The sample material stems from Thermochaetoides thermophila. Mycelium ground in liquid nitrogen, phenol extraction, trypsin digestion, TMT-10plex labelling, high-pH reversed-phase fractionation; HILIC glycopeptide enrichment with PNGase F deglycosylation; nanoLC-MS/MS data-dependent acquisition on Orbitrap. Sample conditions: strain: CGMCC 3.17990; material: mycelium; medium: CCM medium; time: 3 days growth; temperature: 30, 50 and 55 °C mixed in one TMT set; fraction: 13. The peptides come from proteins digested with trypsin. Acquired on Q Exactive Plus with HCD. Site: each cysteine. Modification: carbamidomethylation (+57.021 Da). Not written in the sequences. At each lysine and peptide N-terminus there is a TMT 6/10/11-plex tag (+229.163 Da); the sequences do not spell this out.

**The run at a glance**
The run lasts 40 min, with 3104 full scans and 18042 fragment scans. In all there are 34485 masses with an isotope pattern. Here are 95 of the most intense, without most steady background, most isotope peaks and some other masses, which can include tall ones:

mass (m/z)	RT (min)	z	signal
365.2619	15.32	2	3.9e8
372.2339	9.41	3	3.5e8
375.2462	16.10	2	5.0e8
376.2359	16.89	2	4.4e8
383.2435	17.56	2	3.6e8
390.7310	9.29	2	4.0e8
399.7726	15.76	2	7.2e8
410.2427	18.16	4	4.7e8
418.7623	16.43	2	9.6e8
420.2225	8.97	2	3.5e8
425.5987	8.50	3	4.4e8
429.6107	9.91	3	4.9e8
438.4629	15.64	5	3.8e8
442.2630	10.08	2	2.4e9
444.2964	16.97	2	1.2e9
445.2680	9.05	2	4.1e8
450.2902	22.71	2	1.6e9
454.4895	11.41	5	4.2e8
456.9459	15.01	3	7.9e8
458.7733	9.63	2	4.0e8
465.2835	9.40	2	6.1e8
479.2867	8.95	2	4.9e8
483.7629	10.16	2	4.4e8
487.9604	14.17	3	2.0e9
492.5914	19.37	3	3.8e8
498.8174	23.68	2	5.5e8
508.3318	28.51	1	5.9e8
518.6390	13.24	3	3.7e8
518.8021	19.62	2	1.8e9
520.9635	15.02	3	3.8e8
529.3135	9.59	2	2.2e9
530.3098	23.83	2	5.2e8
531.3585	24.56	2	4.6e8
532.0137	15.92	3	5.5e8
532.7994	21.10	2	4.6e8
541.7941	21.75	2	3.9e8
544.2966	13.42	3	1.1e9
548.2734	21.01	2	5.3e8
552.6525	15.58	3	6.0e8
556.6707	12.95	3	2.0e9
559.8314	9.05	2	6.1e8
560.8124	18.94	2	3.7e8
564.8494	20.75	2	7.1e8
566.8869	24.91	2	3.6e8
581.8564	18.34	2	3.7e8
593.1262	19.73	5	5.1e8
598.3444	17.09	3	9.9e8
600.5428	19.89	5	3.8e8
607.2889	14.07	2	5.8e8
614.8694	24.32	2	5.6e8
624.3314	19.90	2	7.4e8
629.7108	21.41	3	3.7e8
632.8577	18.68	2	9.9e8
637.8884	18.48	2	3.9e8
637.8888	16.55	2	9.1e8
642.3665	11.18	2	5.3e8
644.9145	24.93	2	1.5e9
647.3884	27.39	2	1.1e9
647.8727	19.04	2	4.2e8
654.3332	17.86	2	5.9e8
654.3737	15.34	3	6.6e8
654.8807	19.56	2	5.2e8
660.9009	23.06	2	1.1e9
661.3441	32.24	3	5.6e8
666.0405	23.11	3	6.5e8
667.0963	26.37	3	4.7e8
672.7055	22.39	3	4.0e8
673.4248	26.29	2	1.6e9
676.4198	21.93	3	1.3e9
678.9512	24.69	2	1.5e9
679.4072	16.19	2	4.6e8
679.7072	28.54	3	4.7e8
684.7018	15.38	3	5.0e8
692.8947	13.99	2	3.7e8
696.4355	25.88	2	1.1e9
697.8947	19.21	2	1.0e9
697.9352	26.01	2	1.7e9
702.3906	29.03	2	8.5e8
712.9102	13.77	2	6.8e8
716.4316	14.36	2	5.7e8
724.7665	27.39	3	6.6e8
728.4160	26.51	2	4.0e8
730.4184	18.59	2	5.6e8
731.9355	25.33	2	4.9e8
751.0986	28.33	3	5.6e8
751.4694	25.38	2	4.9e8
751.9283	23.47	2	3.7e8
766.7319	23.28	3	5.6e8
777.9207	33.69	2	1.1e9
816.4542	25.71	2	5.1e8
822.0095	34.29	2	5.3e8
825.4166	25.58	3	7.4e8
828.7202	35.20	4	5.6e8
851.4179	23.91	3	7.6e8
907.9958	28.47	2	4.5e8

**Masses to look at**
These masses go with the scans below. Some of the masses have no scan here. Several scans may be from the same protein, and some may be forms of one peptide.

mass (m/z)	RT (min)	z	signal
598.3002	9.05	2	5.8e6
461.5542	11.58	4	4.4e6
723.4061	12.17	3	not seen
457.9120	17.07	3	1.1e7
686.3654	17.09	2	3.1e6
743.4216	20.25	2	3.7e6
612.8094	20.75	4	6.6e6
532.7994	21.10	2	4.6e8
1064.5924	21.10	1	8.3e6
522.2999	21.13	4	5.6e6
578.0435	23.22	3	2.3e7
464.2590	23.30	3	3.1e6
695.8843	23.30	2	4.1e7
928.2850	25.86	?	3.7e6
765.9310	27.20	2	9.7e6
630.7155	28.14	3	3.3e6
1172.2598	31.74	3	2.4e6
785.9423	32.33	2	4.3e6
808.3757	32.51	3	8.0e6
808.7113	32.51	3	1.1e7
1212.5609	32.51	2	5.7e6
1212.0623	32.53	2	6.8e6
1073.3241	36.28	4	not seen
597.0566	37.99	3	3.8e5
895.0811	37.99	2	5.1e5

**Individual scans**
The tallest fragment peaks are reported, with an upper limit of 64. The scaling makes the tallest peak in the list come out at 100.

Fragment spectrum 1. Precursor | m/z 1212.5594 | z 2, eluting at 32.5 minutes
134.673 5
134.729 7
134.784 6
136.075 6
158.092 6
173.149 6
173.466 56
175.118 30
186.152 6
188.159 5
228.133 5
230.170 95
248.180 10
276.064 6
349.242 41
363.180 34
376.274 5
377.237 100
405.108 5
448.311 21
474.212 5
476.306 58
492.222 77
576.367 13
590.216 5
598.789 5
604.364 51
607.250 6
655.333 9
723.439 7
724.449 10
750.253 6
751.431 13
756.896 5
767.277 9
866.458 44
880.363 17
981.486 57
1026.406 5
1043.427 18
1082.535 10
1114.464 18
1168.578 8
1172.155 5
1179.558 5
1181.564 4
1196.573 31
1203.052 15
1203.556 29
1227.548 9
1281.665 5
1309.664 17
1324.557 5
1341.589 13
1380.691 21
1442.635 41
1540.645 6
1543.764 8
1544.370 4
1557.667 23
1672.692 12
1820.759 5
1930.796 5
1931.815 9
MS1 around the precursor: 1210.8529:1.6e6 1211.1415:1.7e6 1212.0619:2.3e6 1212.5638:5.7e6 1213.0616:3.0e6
Top candidate: FVQFDDTNLAYLCDEGMR as its M+1 isotope (confidence 99%)
Protein: Cobalamin-independent methionine synthase MetE C-terminal/archaeal domain-containing protein (CTHT_0019270, G0S313, Chaetomium thermophilum)
Assignments: 136.075 -> Y immonium, 158.092 -> y1-NH3, 175.118 -> y1, 228.133 -> internal-VQ, 230.170 -> tag ion, 276.064 -> internal-CD, 349.242 -> a1, 363.180 -> y3, 377.237 -> b1, 405.108 -> internal-CDE, 448.311 -> a2, 474.212 -> y4-H2O, 476.306 -> b2, 492.222 -> y4, 576.367 -> a3, 590.216 -> y5-NH3, 604.364 -> b3, 607.250 -> y5, 723.439 -> a4, 750.253 -> y6-NH3, 751.431 -> b4, 767.277 -> y6, 866.458 -> b5, 880.363 -> y7, 981.486 -> b6, 1026.406 -> y8-NH3, 1043.427 -> y8, 1082.535 -> b7, 1114.464 -> y9, 1168.578 -> a8, 1179.558 -> b8-NH3, 1196.573 -> b8, 1203.052 -> precursor-H2O²⁺, 1203.556 -> precursor-NH3²⁺, 1227.548 -> y10, 1281.665 -> a9, 1309.664 -> b9, 1324.557 -> y11-NH3, 1341.589 -> y11, 1380.691 -> b10, 1442.635 -> y12, 1540.645 -> y13-NH3, 1543.764 -> b11, 1557.667 -> y13, 1672.692 -> y14, 1930.796 -> y16-NH3, 1931.815 -> y16-NH3 iso1

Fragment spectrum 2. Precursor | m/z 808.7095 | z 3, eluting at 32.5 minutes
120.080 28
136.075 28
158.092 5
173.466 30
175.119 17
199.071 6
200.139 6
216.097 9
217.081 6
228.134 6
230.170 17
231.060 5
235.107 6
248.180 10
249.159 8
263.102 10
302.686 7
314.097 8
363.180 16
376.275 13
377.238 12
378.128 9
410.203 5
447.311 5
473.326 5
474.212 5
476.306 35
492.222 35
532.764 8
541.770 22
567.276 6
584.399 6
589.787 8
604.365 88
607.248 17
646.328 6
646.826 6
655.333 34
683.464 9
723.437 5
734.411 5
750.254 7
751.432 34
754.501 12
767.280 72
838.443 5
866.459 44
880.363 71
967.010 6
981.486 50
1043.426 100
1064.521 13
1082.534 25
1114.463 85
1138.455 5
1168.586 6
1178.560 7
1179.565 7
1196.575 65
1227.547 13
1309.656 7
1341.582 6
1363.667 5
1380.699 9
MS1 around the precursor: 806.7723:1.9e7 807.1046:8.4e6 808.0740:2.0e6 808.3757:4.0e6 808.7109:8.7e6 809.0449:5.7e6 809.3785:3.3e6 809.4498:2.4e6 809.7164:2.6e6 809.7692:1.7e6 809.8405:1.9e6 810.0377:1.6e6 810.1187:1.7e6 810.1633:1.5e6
Top candidate: FVQFDDTNLAYLCDEGMR as its M+1 isotope (confidence 99%)
Protein: Cobalamin-independent methionine synthase MetE C-terminal/archaeal domain-containing protein (CTHT_0019270, G0S313, Chaetomium thermophilum)
Assignments: 120.080 -> F immonium, 136.075 -> Y immonium, 158.092 -> y1-NH3, 175.119 -> y1, 199.071 -> internal-DT-H2O, 200.139 -> internal-VQ-CO, 216.097 -> internal-TN, 217.081 -> internal-DT, 228.134 -> internal-VQ, 230.170 -> tag ion, 231.060 -> internal-DD, 235.107 -> internal-AY, 263.102 -> internal-FD, 363.180 -> y3, 377.238 -> b1, 378.128 -> internal-FDD, 474.212 -> y4-H2O, 476.306 -> b2, 492.222 -> y4, 604.365 -> b3, 607.248 -> y5, 723.437 -> a4, 734.411 -> b4-NH3, 750.254 -> y6-NH3, 751.432 -> b4, 767.280 -> y6, 866.459 -> b5, 880.363 -> y7, 981.486 -> b6, 1043.426 -> y8, 1064.521 -> b7-H2O, 1082.534 -> b7, 1114.463 -> y9, 1168.586 -> a8, 1178.560 -> b8-H2O, 1179.565 -> b8-H2O iso1, 1196.575 -> b8, 1227.547 -> y10, 1309.656 -> b9, 1341.582 -> y11, 1363.667 -> b10-NH3, 1380.699 -> b10

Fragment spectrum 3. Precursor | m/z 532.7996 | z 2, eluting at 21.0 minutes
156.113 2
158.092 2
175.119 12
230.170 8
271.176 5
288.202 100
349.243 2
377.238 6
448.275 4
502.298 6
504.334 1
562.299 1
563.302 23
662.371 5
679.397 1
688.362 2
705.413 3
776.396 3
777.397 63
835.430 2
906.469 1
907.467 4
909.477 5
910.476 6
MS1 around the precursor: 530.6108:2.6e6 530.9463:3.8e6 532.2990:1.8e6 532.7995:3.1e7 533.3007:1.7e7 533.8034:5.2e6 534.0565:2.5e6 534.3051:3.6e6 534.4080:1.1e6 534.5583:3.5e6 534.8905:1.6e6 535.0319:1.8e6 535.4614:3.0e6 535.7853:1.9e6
Top candidate: FADVDIR (confidence 99%)
Protein: 40S ribosomal protein S16-like protein (CTHT_0054540, G0SBR7, Chaetomium thermophilum)
Assignments: 158.092 -> y1-NH3, 175.119 -> y1, 230.170 -> tag ion, 271.176 -> y2-NH3, 288.202 -> y2, 349.243 -> a1, 377.238 -> b1, 448.275 -> b2, 502.298 -> y4, 563.302 -> b3, 662.371 -> b4, 688.362 -> y6, 777.397 -> b5

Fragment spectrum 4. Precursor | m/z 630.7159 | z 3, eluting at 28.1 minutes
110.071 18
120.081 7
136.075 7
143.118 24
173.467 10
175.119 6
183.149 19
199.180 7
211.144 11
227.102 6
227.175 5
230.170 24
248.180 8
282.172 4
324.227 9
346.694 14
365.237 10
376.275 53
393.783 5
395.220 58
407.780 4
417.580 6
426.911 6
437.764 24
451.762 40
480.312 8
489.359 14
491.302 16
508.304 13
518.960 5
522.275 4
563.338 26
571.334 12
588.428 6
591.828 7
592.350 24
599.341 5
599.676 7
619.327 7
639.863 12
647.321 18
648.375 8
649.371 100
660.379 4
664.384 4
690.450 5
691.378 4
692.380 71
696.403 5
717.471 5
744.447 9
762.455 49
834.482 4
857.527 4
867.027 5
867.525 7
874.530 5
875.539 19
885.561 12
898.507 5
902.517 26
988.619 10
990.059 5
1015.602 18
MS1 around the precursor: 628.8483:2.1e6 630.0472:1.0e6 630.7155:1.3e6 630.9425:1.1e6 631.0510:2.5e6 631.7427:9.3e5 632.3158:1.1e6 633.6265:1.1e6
Top candidate: no reliable match

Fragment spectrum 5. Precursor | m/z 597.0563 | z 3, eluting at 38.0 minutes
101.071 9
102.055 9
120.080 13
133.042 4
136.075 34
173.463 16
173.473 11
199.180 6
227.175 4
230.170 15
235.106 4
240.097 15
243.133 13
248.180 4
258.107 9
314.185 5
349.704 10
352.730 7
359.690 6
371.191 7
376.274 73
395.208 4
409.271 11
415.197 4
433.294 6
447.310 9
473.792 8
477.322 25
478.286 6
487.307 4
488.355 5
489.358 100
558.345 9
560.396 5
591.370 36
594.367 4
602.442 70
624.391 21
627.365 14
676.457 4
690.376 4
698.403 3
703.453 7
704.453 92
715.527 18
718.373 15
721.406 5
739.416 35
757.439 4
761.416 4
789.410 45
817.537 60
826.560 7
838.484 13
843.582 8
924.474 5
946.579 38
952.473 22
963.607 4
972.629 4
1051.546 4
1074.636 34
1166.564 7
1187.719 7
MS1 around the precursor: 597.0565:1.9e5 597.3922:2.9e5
Top candidate: TFLLLEQLILK (confidence 99%)
Protein: 60S ribosomal export protein NMD3 (NMD3, G0S488, Chaetomium thermophilum)
Assignments: 101.071 -> Q immonium, 102.055 -> E immonium, 120.080 -> F immonium, 199.180 -> internal-LL-CO, 227.175 -> internal-LL, 230.170 -> tag ion, 240.097 -> internal-EQ-H2O, 243.133 -> internal-LE, 258.107 -> internal-EQ, 371.191 -> internal-LEQ, 376.274 -> y1, 478.286 -> b2, 489.358 -> y2, 591.370 -> b3, 602.442 -> y3, 676.457 -> a4, 704.453 -> b4, 715.527 -> y4, 817.537 -> b5, 826.560 -> y5-NH3, 843.582 -> y5, 946.579 -> b6, 972.629 -> y6, 1074.636 -> b7, 1187.719 -> b8
Probably co-isolated: SLGACAYVDFTK (3+, m/z 597.32): 477.322 -> y2, 487.307 -> b3, 558.345 -> b4, 624.391 -> y3, 718.373 -> b5, 739.416 -> y4, 789.410 -> b6, 838.484 -> y5, 952.473 -> b7, 1051.546 -> b8, 1166.564 -> b9

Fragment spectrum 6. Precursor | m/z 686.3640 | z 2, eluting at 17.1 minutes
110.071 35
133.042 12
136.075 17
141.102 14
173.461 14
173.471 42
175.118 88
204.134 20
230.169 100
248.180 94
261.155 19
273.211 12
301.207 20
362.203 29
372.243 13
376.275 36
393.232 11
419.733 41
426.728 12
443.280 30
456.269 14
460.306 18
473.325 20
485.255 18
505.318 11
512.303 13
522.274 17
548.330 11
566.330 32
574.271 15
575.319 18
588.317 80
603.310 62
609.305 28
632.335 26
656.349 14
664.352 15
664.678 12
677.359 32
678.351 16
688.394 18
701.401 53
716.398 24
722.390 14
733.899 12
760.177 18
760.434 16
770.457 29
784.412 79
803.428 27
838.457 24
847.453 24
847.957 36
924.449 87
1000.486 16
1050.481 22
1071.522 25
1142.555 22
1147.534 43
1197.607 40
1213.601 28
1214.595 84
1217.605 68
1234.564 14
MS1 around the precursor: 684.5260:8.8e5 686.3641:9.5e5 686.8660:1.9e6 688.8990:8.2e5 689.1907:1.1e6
Top candidate: AATDLHMLDR (confidence 99%)
Protein: Uncharacterized protein (CTHT_0063190, G0SEB8, Chaetomium thermophilum)
Assignments: 110.071 -> H immonium, 175.118 -> y1, 230.169 -> tag ion, 273.211 -> a1, 301.207 -> b1, 372.243 -> b2, 419.733 -> b6²⁺, 485.255 -> b7²⁺, 588.317 -> b4, 677.359 -> precursor-H2O²⁺, 701.401 -> b5, 784.412 -> y6, 838.457 -> b6, 1000.486 -> y8, 1071.522 -> y9, 1197.607 -> b9

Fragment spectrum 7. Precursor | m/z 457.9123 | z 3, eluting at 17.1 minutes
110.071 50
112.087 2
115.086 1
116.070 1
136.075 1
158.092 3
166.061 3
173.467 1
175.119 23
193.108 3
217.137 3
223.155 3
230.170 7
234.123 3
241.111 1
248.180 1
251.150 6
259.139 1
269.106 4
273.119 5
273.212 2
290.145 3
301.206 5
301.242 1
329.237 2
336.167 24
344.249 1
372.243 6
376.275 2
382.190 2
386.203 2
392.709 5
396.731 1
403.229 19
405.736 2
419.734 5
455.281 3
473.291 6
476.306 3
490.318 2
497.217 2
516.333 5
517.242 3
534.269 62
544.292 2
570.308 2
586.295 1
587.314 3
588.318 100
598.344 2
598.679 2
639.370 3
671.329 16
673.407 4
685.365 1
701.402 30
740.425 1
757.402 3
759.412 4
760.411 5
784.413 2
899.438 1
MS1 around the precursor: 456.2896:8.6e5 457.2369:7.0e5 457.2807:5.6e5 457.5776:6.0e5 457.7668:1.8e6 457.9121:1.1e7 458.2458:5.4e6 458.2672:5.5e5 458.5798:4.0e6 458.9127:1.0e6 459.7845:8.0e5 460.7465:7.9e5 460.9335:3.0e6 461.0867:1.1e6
Same neutral mass as scan 6, at another charge and at about the same time. The peaks in common include that scan's b1, b2, b4, b5, b6²⁺, y1 and y6.
Top candidate: AATDLHMLDR (confidence 99%)
Protein: Uncharacterized protein (CTHT_0063190, G0SEB8, Chaetomium thermophilum)
Assignments: 110.071 -> H immonium, 112.087 -> R-NH3 immonium, 158.092 -> y1-NH3, 175.119 -> y1, 223.155 -> internal-LH-CO, 230.170 -> tag ion, 241.111 -> internal-HM-CO, 251.150 -> internal-LH, 269.106 -> internal-HM, 273.119 -> y2-NH3, 273.212 -> a1, 290.145 -> y2, 301.206 -> b1, 336.167 -> y5²⁺, 344.249 -> a2, 372.243 -> b2, 382.190 -> internal-LHM, 386.203 -> y3-NH3, 392.709 -> y6²⁺, 403.229 -> y3, 419.734 -> b6²⁺, 455.281 -> b3-H2O, 473.291 -> b3, 497.217 -> internal-DLHM, 517.242 -> y4-NH3, 534.269 -> y4, 570.308 -> b4-H2O, 588.318 -> b4, 671.329 -> y5, 673.407 -> a5, 701.402 -> b5, 784.413 -> y6, 899.438 -> y7

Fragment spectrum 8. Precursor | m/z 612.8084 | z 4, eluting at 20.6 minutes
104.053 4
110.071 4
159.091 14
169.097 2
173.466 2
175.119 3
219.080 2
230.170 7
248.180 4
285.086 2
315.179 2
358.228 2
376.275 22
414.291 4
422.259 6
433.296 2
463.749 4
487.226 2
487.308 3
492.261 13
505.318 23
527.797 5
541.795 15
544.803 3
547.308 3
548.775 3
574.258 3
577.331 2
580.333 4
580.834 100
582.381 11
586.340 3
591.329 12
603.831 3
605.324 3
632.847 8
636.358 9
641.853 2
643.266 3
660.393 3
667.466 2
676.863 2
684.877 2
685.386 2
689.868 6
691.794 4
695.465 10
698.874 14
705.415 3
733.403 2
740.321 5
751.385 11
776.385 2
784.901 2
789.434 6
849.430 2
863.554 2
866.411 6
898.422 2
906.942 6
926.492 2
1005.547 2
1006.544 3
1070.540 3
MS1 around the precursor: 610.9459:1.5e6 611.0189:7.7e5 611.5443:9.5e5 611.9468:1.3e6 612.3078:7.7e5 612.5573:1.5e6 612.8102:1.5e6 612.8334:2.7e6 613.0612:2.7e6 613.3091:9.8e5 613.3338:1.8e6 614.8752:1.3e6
Top candidate: no peptide assigned

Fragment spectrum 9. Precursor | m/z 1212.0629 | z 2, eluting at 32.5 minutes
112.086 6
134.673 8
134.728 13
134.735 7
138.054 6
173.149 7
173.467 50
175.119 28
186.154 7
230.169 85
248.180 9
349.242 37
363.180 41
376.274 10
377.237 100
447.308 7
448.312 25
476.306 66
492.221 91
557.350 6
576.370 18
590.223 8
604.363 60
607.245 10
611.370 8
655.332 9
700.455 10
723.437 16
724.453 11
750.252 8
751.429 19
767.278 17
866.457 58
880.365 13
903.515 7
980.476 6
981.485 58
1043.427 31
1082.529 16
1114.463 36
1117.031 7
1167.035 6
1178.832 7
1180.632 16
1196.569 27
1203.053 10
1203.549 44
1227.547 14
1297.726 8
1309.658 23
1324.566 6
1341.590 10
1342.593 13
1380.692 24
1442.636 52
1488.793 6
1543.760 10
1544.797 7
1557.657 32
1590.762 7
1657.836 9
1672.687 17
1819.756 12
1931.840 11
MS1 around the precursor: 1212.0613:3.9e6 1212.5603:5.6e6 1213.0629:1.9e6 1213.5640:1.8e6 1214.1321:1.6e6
Top candidate: FVQFDDTNLAYLCDEGMR (confidence 99%)
Protein: Cobalamin-independent methionine synthase MetE C-terminal/archaeal domain-containing protein (CTHT_0019270, G0S313, Chaetomium thermophilum)
Assignments: 112.086 -> R-NH3 immonium, 175.119 -> y1, 230.169 -> tag ion, 349.242 -> a1, 363.180 -> y3, 377.237 -> b1, 448.312 -> a2, 476.306 -> b2, 492.221 -> y4, 576.370 -> a3, 590.223 -> y5-NH3, 604.363 -> b3, 607.245 -> y5, 723.437 -> a4, 750.252 -> y6-NH3, 751.429 -> b4, 767.278 -> y6, 866.457 -> b5, 880.365 -> y7, 981.485 -> b6, 1043.427 -> y8, 1082.529 -> b7, 1114.463 -> y9, 1196.569 -> b8, 1203.053 -> precursor-H2O²⁺, 1203.549 -> precursor-NH3²⁺, 1227.547 -> y10, 1309.658 -> b9, 1324.566 -> y11-NH3, 1341.590 -> y11, 1342.593 -> y11 iso1, 1380.692 -> b10, 1442.636 -> y12, 1543.760 -> b11, 1557.657 -> y13, 1672.687 -> y14, 1819.756 -> y15

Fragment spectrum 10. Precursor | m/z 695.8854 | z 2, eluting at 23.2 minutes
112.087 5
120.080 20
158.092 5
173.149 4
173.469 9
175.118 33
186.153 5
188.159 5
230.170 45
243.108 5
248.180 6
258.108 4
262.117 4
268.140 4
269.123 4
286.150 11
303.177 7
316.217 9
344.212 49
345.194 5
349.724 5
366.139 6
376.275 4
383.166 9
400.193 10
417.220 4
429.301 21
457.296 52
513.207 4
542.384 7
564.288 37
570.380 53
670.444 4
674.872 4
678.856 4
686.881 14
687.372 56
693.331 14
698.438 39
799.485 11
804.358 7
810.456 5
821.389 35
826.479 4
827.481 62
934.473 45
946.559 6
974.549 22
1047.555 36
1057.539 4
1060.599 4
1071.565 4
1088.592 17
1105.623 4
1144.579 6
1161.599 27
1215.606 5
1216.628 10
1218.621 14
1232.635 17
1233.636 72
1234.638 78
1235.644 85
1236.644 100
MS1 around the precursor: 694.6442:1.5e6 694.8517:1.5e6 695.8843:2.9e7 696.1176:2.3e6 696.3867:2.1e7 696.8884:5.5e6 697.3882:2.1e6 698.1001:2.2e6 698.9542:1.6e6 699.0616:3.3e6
Top candidate: NLIQEFNQR (confidence 99%)
Protein: Uncharacterized protein (CTHT_0069900, G0SHG1, Chaetomium thermophilum)
Assignments: 112.087 -> R-NH3 immonium, 120.080 -> F immonium, 158.092 -> y1-NH3, 175.118 -> y1, 230.170 -> tag ion, 243.108 -> internal-NQ, 258.108 -> internal-QE, 262.117 -> internal-FN, 286.150 -> y2-NH3, 303.177 -> y2, 316.217 -> a1, 344.212 -> b1, 400.193 -> y3-NH3, 417.220 -> y3, 429.301 -> a2, 457.296 -> b2, 542.384 -> a3, 564.288 -> y4, 570.380 -> b3, 670.444 -> a4, 686.881 -> precursor-H2O²⁺, 687.372 -> precursor-NH3²⁺, 693.331 -> y5, 698.438 -> b4, 799.485 -> a5, 804.358 -> y6-NH3, 810.456 -> b5-NH3, 821.389 -> y6, 827.481 -> b5, 934.473 -> y7, 946.559 -> a6, 974.549 -> b6, 1047.555 -> y8, 1060.599 -> a7, 1071.565 -> b7-NH3, 1088.592 -> b7

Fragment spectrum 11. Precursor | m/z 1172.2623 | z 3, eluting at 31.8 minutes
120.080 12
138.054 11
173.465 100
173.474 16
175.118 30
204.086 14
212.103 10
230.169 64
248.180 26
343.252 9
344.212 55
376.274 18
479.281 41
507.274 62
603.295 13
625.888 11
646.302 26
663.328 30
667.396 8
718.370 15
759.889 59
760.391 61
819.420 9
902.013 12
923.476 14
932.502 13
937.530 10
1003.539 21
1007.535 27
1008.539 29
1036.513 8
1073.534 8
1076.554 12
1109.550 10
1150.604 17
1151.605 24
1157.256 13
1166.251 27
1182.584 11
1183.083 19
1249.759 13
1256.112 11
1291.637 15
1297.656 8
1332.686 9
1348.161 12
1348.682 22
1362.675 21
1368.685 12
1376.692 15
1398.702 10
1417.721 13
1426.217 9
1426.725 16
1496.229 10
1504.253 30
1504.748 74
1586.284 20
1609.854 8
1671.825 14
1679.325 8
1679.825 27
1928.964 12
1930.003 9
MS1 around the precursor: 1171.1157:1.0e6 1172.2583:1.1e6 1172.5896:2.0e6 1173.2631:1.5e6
Top candidate: unassigned

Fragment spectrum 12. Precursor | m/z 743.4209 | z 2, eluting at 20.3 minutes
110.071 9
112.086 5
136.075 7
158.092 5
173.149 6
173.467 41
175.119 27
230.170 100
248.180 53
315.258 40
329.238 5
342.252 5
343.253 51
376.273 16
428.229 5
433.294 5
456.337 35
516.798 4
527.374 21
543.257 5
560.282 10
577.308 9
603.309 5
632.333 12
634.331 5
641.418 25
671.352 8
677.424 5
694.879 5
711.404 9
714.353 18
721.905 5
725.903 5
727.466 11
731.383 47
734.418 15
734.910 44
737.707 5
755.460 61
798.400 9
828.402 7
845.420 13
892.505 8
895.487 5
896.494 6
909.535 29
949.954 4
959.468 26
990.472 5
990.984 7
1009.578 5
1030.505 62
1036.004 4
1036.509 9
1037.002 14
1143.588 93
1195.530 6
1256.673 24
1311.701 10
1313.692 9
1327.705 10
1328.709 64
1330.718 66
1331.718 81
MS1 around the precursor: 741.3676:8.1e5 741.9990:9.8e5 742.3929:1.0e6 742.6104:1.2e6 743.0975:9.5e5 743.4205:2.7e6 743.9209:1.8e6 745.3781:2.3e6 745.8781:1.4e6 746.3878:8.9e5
Top candidate: ILANNPGPGFTR (confidence 99%)
Protein: GAT domain-containing protein (CTHT_0011640, G0S0Y1, Chaetomium thermophilum)
Assignments: 112.086 -> R-NH3 immonium, 158.092 -> y1-NH3, 175.119 -> y1, 230.170 -> tag ion, 315.258 -> a1, 343.253 -> b1, 456.337 -> b2, 527.374 -> b3, 560.282 -> y5-NH3, 577.308 -> y5, 634.331 -> y6, 641.418 -> b4, 714.353 -> y7-NH3, 727.466 -> a5, 731.383 -> y7, 734.418 -> precursor-H2O²⁺, 734.910 -> precursor-NH3²⁺, 755.460 -> b5, 828.402 -> y8-NH3, 845.420 -> y8, 892.505 -> b7-NH3, 909.535 -> b7, 959.468 -> y9, 1030.505 -> y10, 1143.588 -> y11

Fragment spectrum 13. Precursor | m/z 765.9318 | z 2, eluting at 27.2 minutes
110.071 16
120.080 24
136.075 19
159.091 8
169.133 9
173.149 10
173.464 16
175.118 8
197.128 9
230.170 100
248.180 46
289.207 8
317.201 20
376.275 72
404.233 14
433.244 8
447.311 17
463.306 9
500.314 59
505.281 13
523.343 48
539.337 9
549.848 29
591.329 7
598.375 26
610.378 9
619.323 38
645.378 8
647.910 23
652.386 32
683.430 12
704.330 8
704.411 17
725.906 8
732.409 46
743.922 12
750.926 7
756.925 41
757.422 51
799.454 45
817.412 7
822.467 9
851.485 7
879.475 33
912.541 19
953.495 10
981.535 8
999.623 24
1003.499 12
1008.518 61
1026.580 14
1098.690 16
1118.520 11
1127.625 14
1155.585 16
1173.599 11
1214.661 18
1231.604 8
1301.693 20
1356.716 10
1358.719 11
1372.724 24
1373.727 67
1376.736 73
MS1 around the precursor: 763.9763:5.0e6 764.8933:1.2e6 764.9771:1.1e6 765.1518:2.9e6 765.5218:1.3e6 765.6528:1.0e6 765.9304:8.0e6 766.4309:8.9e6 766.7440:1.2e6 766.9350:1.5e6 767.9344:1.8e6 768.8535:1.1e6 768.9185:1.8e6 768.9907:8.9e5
Top candidate: SSTNLFEFK (confidence 99%)
Protein: Peptidyl-prolyl cis-trans isomerase-like 1 (CTHT_0059490, G0SES0, Chaetomium thermophilum)
Assignments: 120.080 -> F immonium, 230.170 -> tag ion, 289.207 -> a1, 317.201 -> b1, 376.275 -> y1, 404.233 -> b2, 505.281 -> b3, 523.343 -> y2, 591.329 -> a4, 619.323 -> b4, 652.386 -> y3, 704.411 -> a5, 732.409 -> b5, 756.925 -> precursor-H2O²⁺, 757.422 -> precursor-NH3²⁺, 799.454 -> y4, 851.485 -> a6, 879.475 -> b6, 912.541 -> y5, 1008.518 -> b7, 1026.580 -> y6, 1127.625 -> y7, 1155.585 -> b8, 1214.661 -> y8

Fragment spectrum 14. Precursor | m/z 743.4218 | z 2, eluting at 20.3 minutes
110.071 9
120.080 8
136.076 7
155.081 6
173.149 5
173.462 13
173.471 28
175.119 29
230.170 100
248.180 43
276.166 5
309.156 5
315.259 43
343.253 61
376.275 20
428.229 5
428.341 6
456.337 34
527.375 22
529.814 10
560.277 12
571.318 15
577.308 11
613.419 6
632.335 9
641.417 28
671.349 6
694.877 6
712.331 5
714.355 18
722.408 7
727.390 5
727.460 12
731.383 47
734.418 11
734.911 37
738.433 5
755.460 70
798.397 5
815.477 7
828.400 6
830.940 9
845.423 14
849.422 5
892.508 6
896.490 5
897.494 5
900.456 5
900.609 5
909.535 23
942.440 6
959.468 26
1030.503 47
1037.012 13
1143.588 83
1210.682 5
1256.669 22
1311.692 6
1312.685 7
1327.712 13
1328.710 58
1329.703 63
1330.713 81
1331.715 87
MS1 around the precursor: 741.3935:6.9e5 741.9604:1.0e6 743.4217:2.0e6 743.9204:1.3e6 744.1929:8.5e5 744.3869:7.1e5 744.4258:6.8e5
The same precursor as scan 12 and at about the same time. The peaks in common include that scan's b7, y1, y5, y7, y8, y9, y10 and y11.
Top candidate: ILANNPGPGFTR (confidence 99%)
Protein: GAT domain-containing protein (CTHT_0011640, G0S0Y1, Chaetomium thermophilum)
Assignments: 120.080 -> F immonium, 155.081 -> internal-PG, 175.119 -> y1, 230.170 -> tag ion, 276.166 -> y2, 309.156 -> y6-NH3²⁺, 315.259 -> a1, 343.253 -> b1, 428.341 -> a2, 456.337 -> b2, 527.375 -> b3, 560.277 -> y5-NH3, 577.308 -> y5, 613.419 -> a4, 641.417 -> b4, 714.355 -> y7-NH3, 731.383 -> y7, 734.418 -> precursor-H2O²⁺, 734.911 -> precursor-NH3²⁺, 738.433 -> b5-NH3, 755.460 -> b5, 828.400 -> y8-NH3, 845.423 -> y8, 892.508 -> b7-NH3, 909.535 -> b7, 942.440 -> y9-NH3, 959.468 -> y9, 1030.503 -> y10, 1143.588 -> y11, 1210.682 -> b10

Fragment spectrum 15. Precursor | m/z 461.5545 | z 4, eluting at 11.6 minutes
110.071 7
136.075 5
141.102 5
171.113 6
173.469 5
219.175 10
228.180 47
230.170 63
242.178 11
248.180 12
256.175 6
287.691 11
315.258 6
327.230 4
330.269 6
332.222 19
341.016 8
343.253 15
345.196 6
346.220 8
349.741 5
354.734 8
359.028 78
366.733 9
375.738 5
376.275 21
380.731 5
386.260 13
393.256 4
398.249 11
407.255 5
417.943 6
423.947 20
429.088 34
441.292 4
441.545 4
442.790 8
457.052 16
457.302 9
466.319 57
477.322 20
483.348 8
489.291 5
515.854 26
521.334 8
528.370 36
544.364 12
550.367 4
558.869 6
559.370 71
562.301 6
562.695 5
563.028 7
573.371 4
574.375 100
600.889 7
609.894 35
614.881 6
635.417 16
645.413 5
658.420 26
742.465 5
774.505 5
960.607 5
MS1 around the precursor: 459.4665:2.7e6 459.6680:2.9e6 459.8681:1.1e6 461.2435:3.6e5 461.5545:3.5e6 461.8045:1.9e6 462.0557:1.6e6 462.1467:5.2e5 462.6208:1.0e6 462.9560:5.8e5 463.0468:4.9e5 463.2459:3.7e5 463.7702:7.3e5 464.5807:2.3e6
Top candidate: no reliable match

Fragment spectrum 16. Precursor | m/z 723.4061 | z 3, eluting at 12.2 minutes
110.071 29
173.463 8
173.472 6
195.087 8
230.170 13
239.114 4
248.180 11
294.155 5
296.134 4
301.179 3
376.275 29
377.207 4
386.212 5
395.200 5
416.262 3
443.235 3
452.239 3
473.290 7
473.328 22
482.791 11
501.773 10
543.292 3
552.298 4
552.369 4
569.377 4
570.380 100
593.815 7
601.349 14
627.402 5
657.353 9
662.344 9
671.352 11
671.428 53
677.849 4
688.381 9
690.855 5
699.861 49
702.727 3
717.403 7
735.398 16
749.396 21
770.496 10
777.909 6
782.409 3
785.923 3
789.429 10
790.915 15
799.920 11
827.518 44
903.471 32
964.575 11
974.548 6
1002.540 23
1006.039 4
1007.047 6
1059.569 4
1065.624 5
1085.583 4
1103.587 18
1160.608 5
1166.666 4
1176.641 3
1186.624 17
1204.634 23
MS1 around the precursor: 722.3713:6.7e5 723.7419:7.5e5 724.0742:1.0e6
Top candidate: GSVQSTNVTTHGVTPPK (confidence 99%)
Protein: Cobalamin-independent methionine synthase MetE C-terminal/archaeal domain-containing protein (CTHT_0019270, G0S313, Chaetomium thermophilum)
Assignments: 110.071 -> H immonium, 195.087 -> internal-HG, 230.170 -> tag ion, 239.114 -> internal-TH, 294.155 -> internal-HGV, 296.134 -> internal-THG, 376.275 -> y1, 395.200 -> internal-THGV, 473.290 -> b3, 473.328 -> y2, 482.791 -> y7²⁺, 552.369 -> y3-H2O, 570.380 -> y3, 601.349 -> b4, 662.344 -> b11-H2O²⁺, 671.352 -> b11²⁺, 671.428 -> y4, 688.381 -> b5, 690.855 -> b12-H2O²⁺, 699.861 -> b12²⁺, 717.403 -> precursor-H2O³⁺, 749.396 -> b13²⁺, 770.496 -> y5, 789.429 -> b6, 790.915 -> b14-H2O²⁺, 799.920 -> b14²⁺, 827.518 -> y6, 903.471 -> b7, 964.575 -> y7, 974.548 -> a8, 1002.540 -> b8, 1065.624 -> y8, 1085.583 -> b9-H2O, 1103.587 -> b9, 1166.666 -> y9, 1176.641 -> a10, 1186.624 -> b10-H2O, 1204.634 -> b10

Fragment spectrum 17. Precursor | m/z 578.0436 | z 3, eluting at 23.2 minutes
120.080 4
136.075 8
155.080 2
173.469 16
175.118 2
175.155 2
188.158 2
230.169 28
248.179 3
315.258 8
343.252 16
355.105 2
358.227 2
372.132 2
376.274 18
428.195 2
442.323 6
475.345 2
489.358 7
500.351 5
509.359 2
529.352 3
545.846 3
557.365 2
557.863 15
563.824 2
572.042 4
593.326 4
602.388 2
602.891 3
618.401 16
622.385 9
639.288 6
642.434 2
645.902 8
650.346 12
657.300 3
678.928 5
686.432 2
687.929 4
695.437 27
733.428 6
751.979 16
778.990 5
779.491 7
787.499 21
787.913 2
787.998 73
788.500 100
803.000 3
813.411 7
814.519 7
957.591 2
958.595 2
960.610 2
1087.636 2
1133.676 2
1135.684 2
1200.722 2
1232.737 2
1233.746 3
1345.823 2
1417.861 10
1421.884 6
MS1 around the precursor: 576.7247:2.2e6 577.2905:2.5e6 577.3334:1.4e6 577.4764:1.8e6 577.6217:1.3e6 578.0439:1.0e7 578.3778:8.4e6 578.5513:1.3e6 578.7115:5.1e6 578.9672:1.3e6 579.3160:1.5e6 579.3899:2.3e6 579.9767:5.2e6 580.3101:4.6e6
Top candidate: IVSLKDEIK (confidence 99%)
Protein: Glucosidase 2 subunit beta (CTHT_0046400, G0S9M2, Chaetomium thermophilum)
Assignments: 230.169 -> tag ion, 315.258 -> a1, 343.252 -> b1, 376.274 -> y1, 442.323 -> b2, 489.358 -> y2, 500.351 -> b5²⁺, 529.352 -> b3, 545.846 -> y5²⁺, 557.863 -> b6²⁺, 572.042 -> precursor-H2O³⁺, 602.388 -> y6²⁺, 602.891 -> y6²⁺ iso1, 618.401 -> y3, 622.385 -> b7²⁺, 642.434 -> b4, 645.902 -> y7²⁺, 678.928 -> b8²⁺, 686.432 -> y8-H2O²⁺, 695.437 -> y8²⁺, 733.428 -> y4

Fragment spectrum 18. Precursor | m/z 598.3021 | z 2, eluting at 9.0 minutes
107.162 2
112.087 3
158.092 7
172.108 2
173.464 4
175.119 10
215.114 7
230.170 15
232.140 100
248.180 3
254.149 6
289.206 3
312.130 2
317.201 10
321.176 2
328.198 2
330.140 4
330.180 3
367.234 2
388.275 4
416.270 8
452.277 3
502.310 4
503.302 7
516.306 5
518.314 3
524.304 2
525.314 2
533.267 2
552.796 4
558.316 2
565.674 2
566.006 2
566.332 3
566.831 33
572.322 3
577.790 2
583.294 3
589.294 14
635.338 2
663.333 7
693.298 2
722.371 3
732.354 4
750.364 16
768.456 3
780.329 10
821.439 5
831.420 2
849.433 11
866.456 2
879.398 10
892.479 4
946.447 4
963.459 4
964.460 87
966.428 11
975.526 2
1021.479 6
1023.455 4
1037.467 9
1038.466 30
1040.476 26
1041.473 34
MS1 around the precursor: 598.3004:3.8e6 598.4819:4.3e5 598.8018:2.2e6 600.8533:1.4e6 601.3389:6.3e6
Top candidate: SVSCSVDGR (confidence 99%)
Protein: Peptidyl-prolyl cis-trans isomerase-like 1 (CTHT_0059490, G0SES0, Chaetomium thermophilum)
Assignments: 112.087 -> R-NH3 immonium, 158.092 -> y1-NH3, 175.119 -> y1, 215.114 -> y2-NH3, 230.170 -> tag ion, 232.140 -> y2, 289.206 -> a1, 317.201 -> b1, 330.140 -> y3-NH3, 388.275 -> a2, 416.270 -> b2, 503.302 -> b3, 533.267 -> y5, 589.294 -> precursor-H2O²⁺, 635.338 -> a4, 663.333 -> b4, 693.298 -> y6, 722.371 -> a5, 732.354 -> b5-H2O, 750.364 -> b5, 780.329 -> y7, 821.439 -> a6, 831.420 -> b6-H2O, 849.433 -> b6, 879.398 -> y8, 946.447 -> b7-H2O, 964.460 -> b7, 1021.479 -> b8

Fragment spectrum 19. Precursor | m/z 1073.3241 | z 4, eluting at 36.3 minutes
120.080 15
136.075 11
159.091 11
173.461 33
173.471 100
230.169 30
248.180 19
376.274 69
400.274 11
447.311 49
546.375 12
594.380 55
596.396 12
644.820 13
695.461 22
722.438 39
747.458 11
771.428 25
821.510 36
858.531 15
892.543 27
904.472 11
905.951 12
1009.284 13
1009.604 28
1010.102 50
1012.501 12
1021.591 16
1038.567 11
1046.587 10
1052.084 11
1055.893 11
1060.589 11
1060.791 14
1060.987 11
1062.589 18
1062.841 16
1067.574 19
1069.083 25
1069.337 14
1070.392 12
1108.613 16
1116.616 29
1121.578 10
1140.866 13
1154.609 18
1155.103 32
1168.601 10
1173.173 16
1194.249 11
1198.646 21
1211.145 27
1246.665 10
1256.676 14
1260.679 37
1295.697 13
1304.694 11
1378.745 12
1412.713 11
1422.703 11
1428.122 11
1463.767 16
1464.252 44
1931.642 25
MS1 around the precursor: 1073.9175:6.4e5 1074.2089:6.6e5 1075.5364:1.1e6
Top candidate: VAPVVYGSNPSQLASATEHGLLVSGFDLAASEAVQFAK as its M+1 isotope (confidence 90%)
Protein: Histidine biosynthesis trifunctional protein (CTHT_0060690, G0SF38, Chaetomium thermophilum)
Assignments: 120.080 -> F immonium, 136.075 -> Y immonium, 230.169 -> tag ion, 376.274 -> y1, 400.274 -> b2, 447.311 -> y2, 594.380 -> y3, 596.396 -> b4, 695.461 -> b5, 722.438 -> y4, 821.510 -> y5, 858.531 -> b6, 892.543 -> y6, 1021.591 -> y7, 1067.574 -> y19-H2O²⁺, 1108.613 -> y8, 1116.616 -> b9, 1154.609 -> b21²⁺, 1155.103 -> b21²⁺ iso1, 1211.145 -> b22²⁺, 1260.679 -> b23²⁺, 1295.697 -> y23²⁺, 1463.767 -> b27²⁺

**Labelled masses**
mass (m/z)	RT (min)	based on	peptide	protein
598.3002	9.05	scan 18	SVSCSVDGR	Peptidyl-prolyl cis-trans isomerase-like 1 (G0SES0)
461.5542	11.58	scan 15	no label	-
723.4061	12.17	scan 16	GSVQSTNVTTHGVTPPK	Cobalamin-independent methionine synthase MetE C-terminal/archaeal domain-containing protein (G0S313)
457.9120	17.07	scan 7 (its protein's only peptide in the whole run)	AATDLHMLDR	Uncharacterized protein (G0SEB8) (rests on one peptide)
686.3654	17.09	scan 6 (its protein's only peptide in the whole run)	AATDLHMLDR	Uncharacterized protein (G0SEB8) (rests on one peptide)
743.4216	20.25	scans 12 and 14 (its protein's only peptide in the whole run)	ILANNPGPGFTR	GAT domain-containing protein (G0S0Y1) (rests on one peptide)
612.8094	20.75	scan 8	no label	-
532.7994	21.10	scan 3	FADVDIR	40S ribosomal protein S16-like protein (G0SBR7)
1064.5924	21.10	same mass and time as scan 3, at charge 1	FADVDIR	40S ribosomal protein S16-like protein (G0SBR7)
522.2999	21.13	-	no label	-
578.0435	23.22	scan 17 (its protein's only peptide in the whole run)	IVSLKDEIK	Glucosidase 2 subunit beta (G0S9M2) (rests on one peptide)
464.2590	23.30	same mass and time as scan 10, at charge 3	NLIQEFNQR	Uncharacterized protein (G0SHG1)
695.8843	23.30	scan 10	NLIQEFNQR	Uncharacterized protein (G0SHG1)
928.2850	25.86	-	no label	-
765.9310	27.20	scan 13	SSTNLFEFK	Peptidyl-prolyl cis-trans isomerase-like 1 (G0SES0)
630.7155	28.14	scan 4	no label	-
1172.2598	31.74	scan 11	no label	-
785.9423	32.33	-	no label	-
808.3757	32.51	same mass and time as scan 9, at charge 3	FVQFDDTNLAYLCDEGMR	Cobalamin-independent methionine synthase MetE C-terminal/archaeal domain-containing protein (G0S313)
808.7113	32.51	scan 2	FVQFDDTNLAYLCDEGMR as its M+1 isotope	Cobalamin-independent methionine synthase MetE C-terminal/archaeal domain-containing protein (G0S313)
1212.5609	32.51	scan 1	FVQFDDTNLAYLCDEGMR as its M+1 isotope	Cobalamin-independent methionine synthase MetE C-terminal/archaeal domain-containing protein (G0S313)
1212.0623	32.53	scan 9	FVQFDDTNLAYLCDEGMR	Cobalamin-independent methionine synthase MetE C-terminal/archaeal domain-containing protein (G0S313)
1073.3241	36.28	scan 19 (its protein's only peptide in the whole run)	VAPVVYGSNPSQLASATEHGLLVSGFDLAASEAVQFAK as its M+1 isotope	Histidine biosynthesis trifunctional protein (G0SF38) (rests on one peptide)
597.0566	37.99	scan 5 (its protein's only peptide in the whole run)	TFLLLEQLILK	NMD3 (rests on one peptide)
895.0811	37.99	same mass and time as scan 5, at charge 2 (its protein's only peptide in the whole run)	TFLLLEQLILK	NMD3 (rests on one peptide)

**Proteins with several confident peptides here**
- Scans 1, 2, 9 and 16: 2 peptides of Cobalamin-independent methionine synthase MetE C-terminal/archaeal domain-containing protein (CTHT_0019270, G0S313, Chaetomium thermophilum). These scans cover residues 88-104 and 194-211 of its 384 residues.
- Scans 13 and 18: 2 peptides of Peptidyl-prolyl cis-trans isomerase-like 1 (CTHT_0059490, G0SES0, Chaetomium thermophilum). These scans cover residues 126-134 and 257-265 of its 630 residues.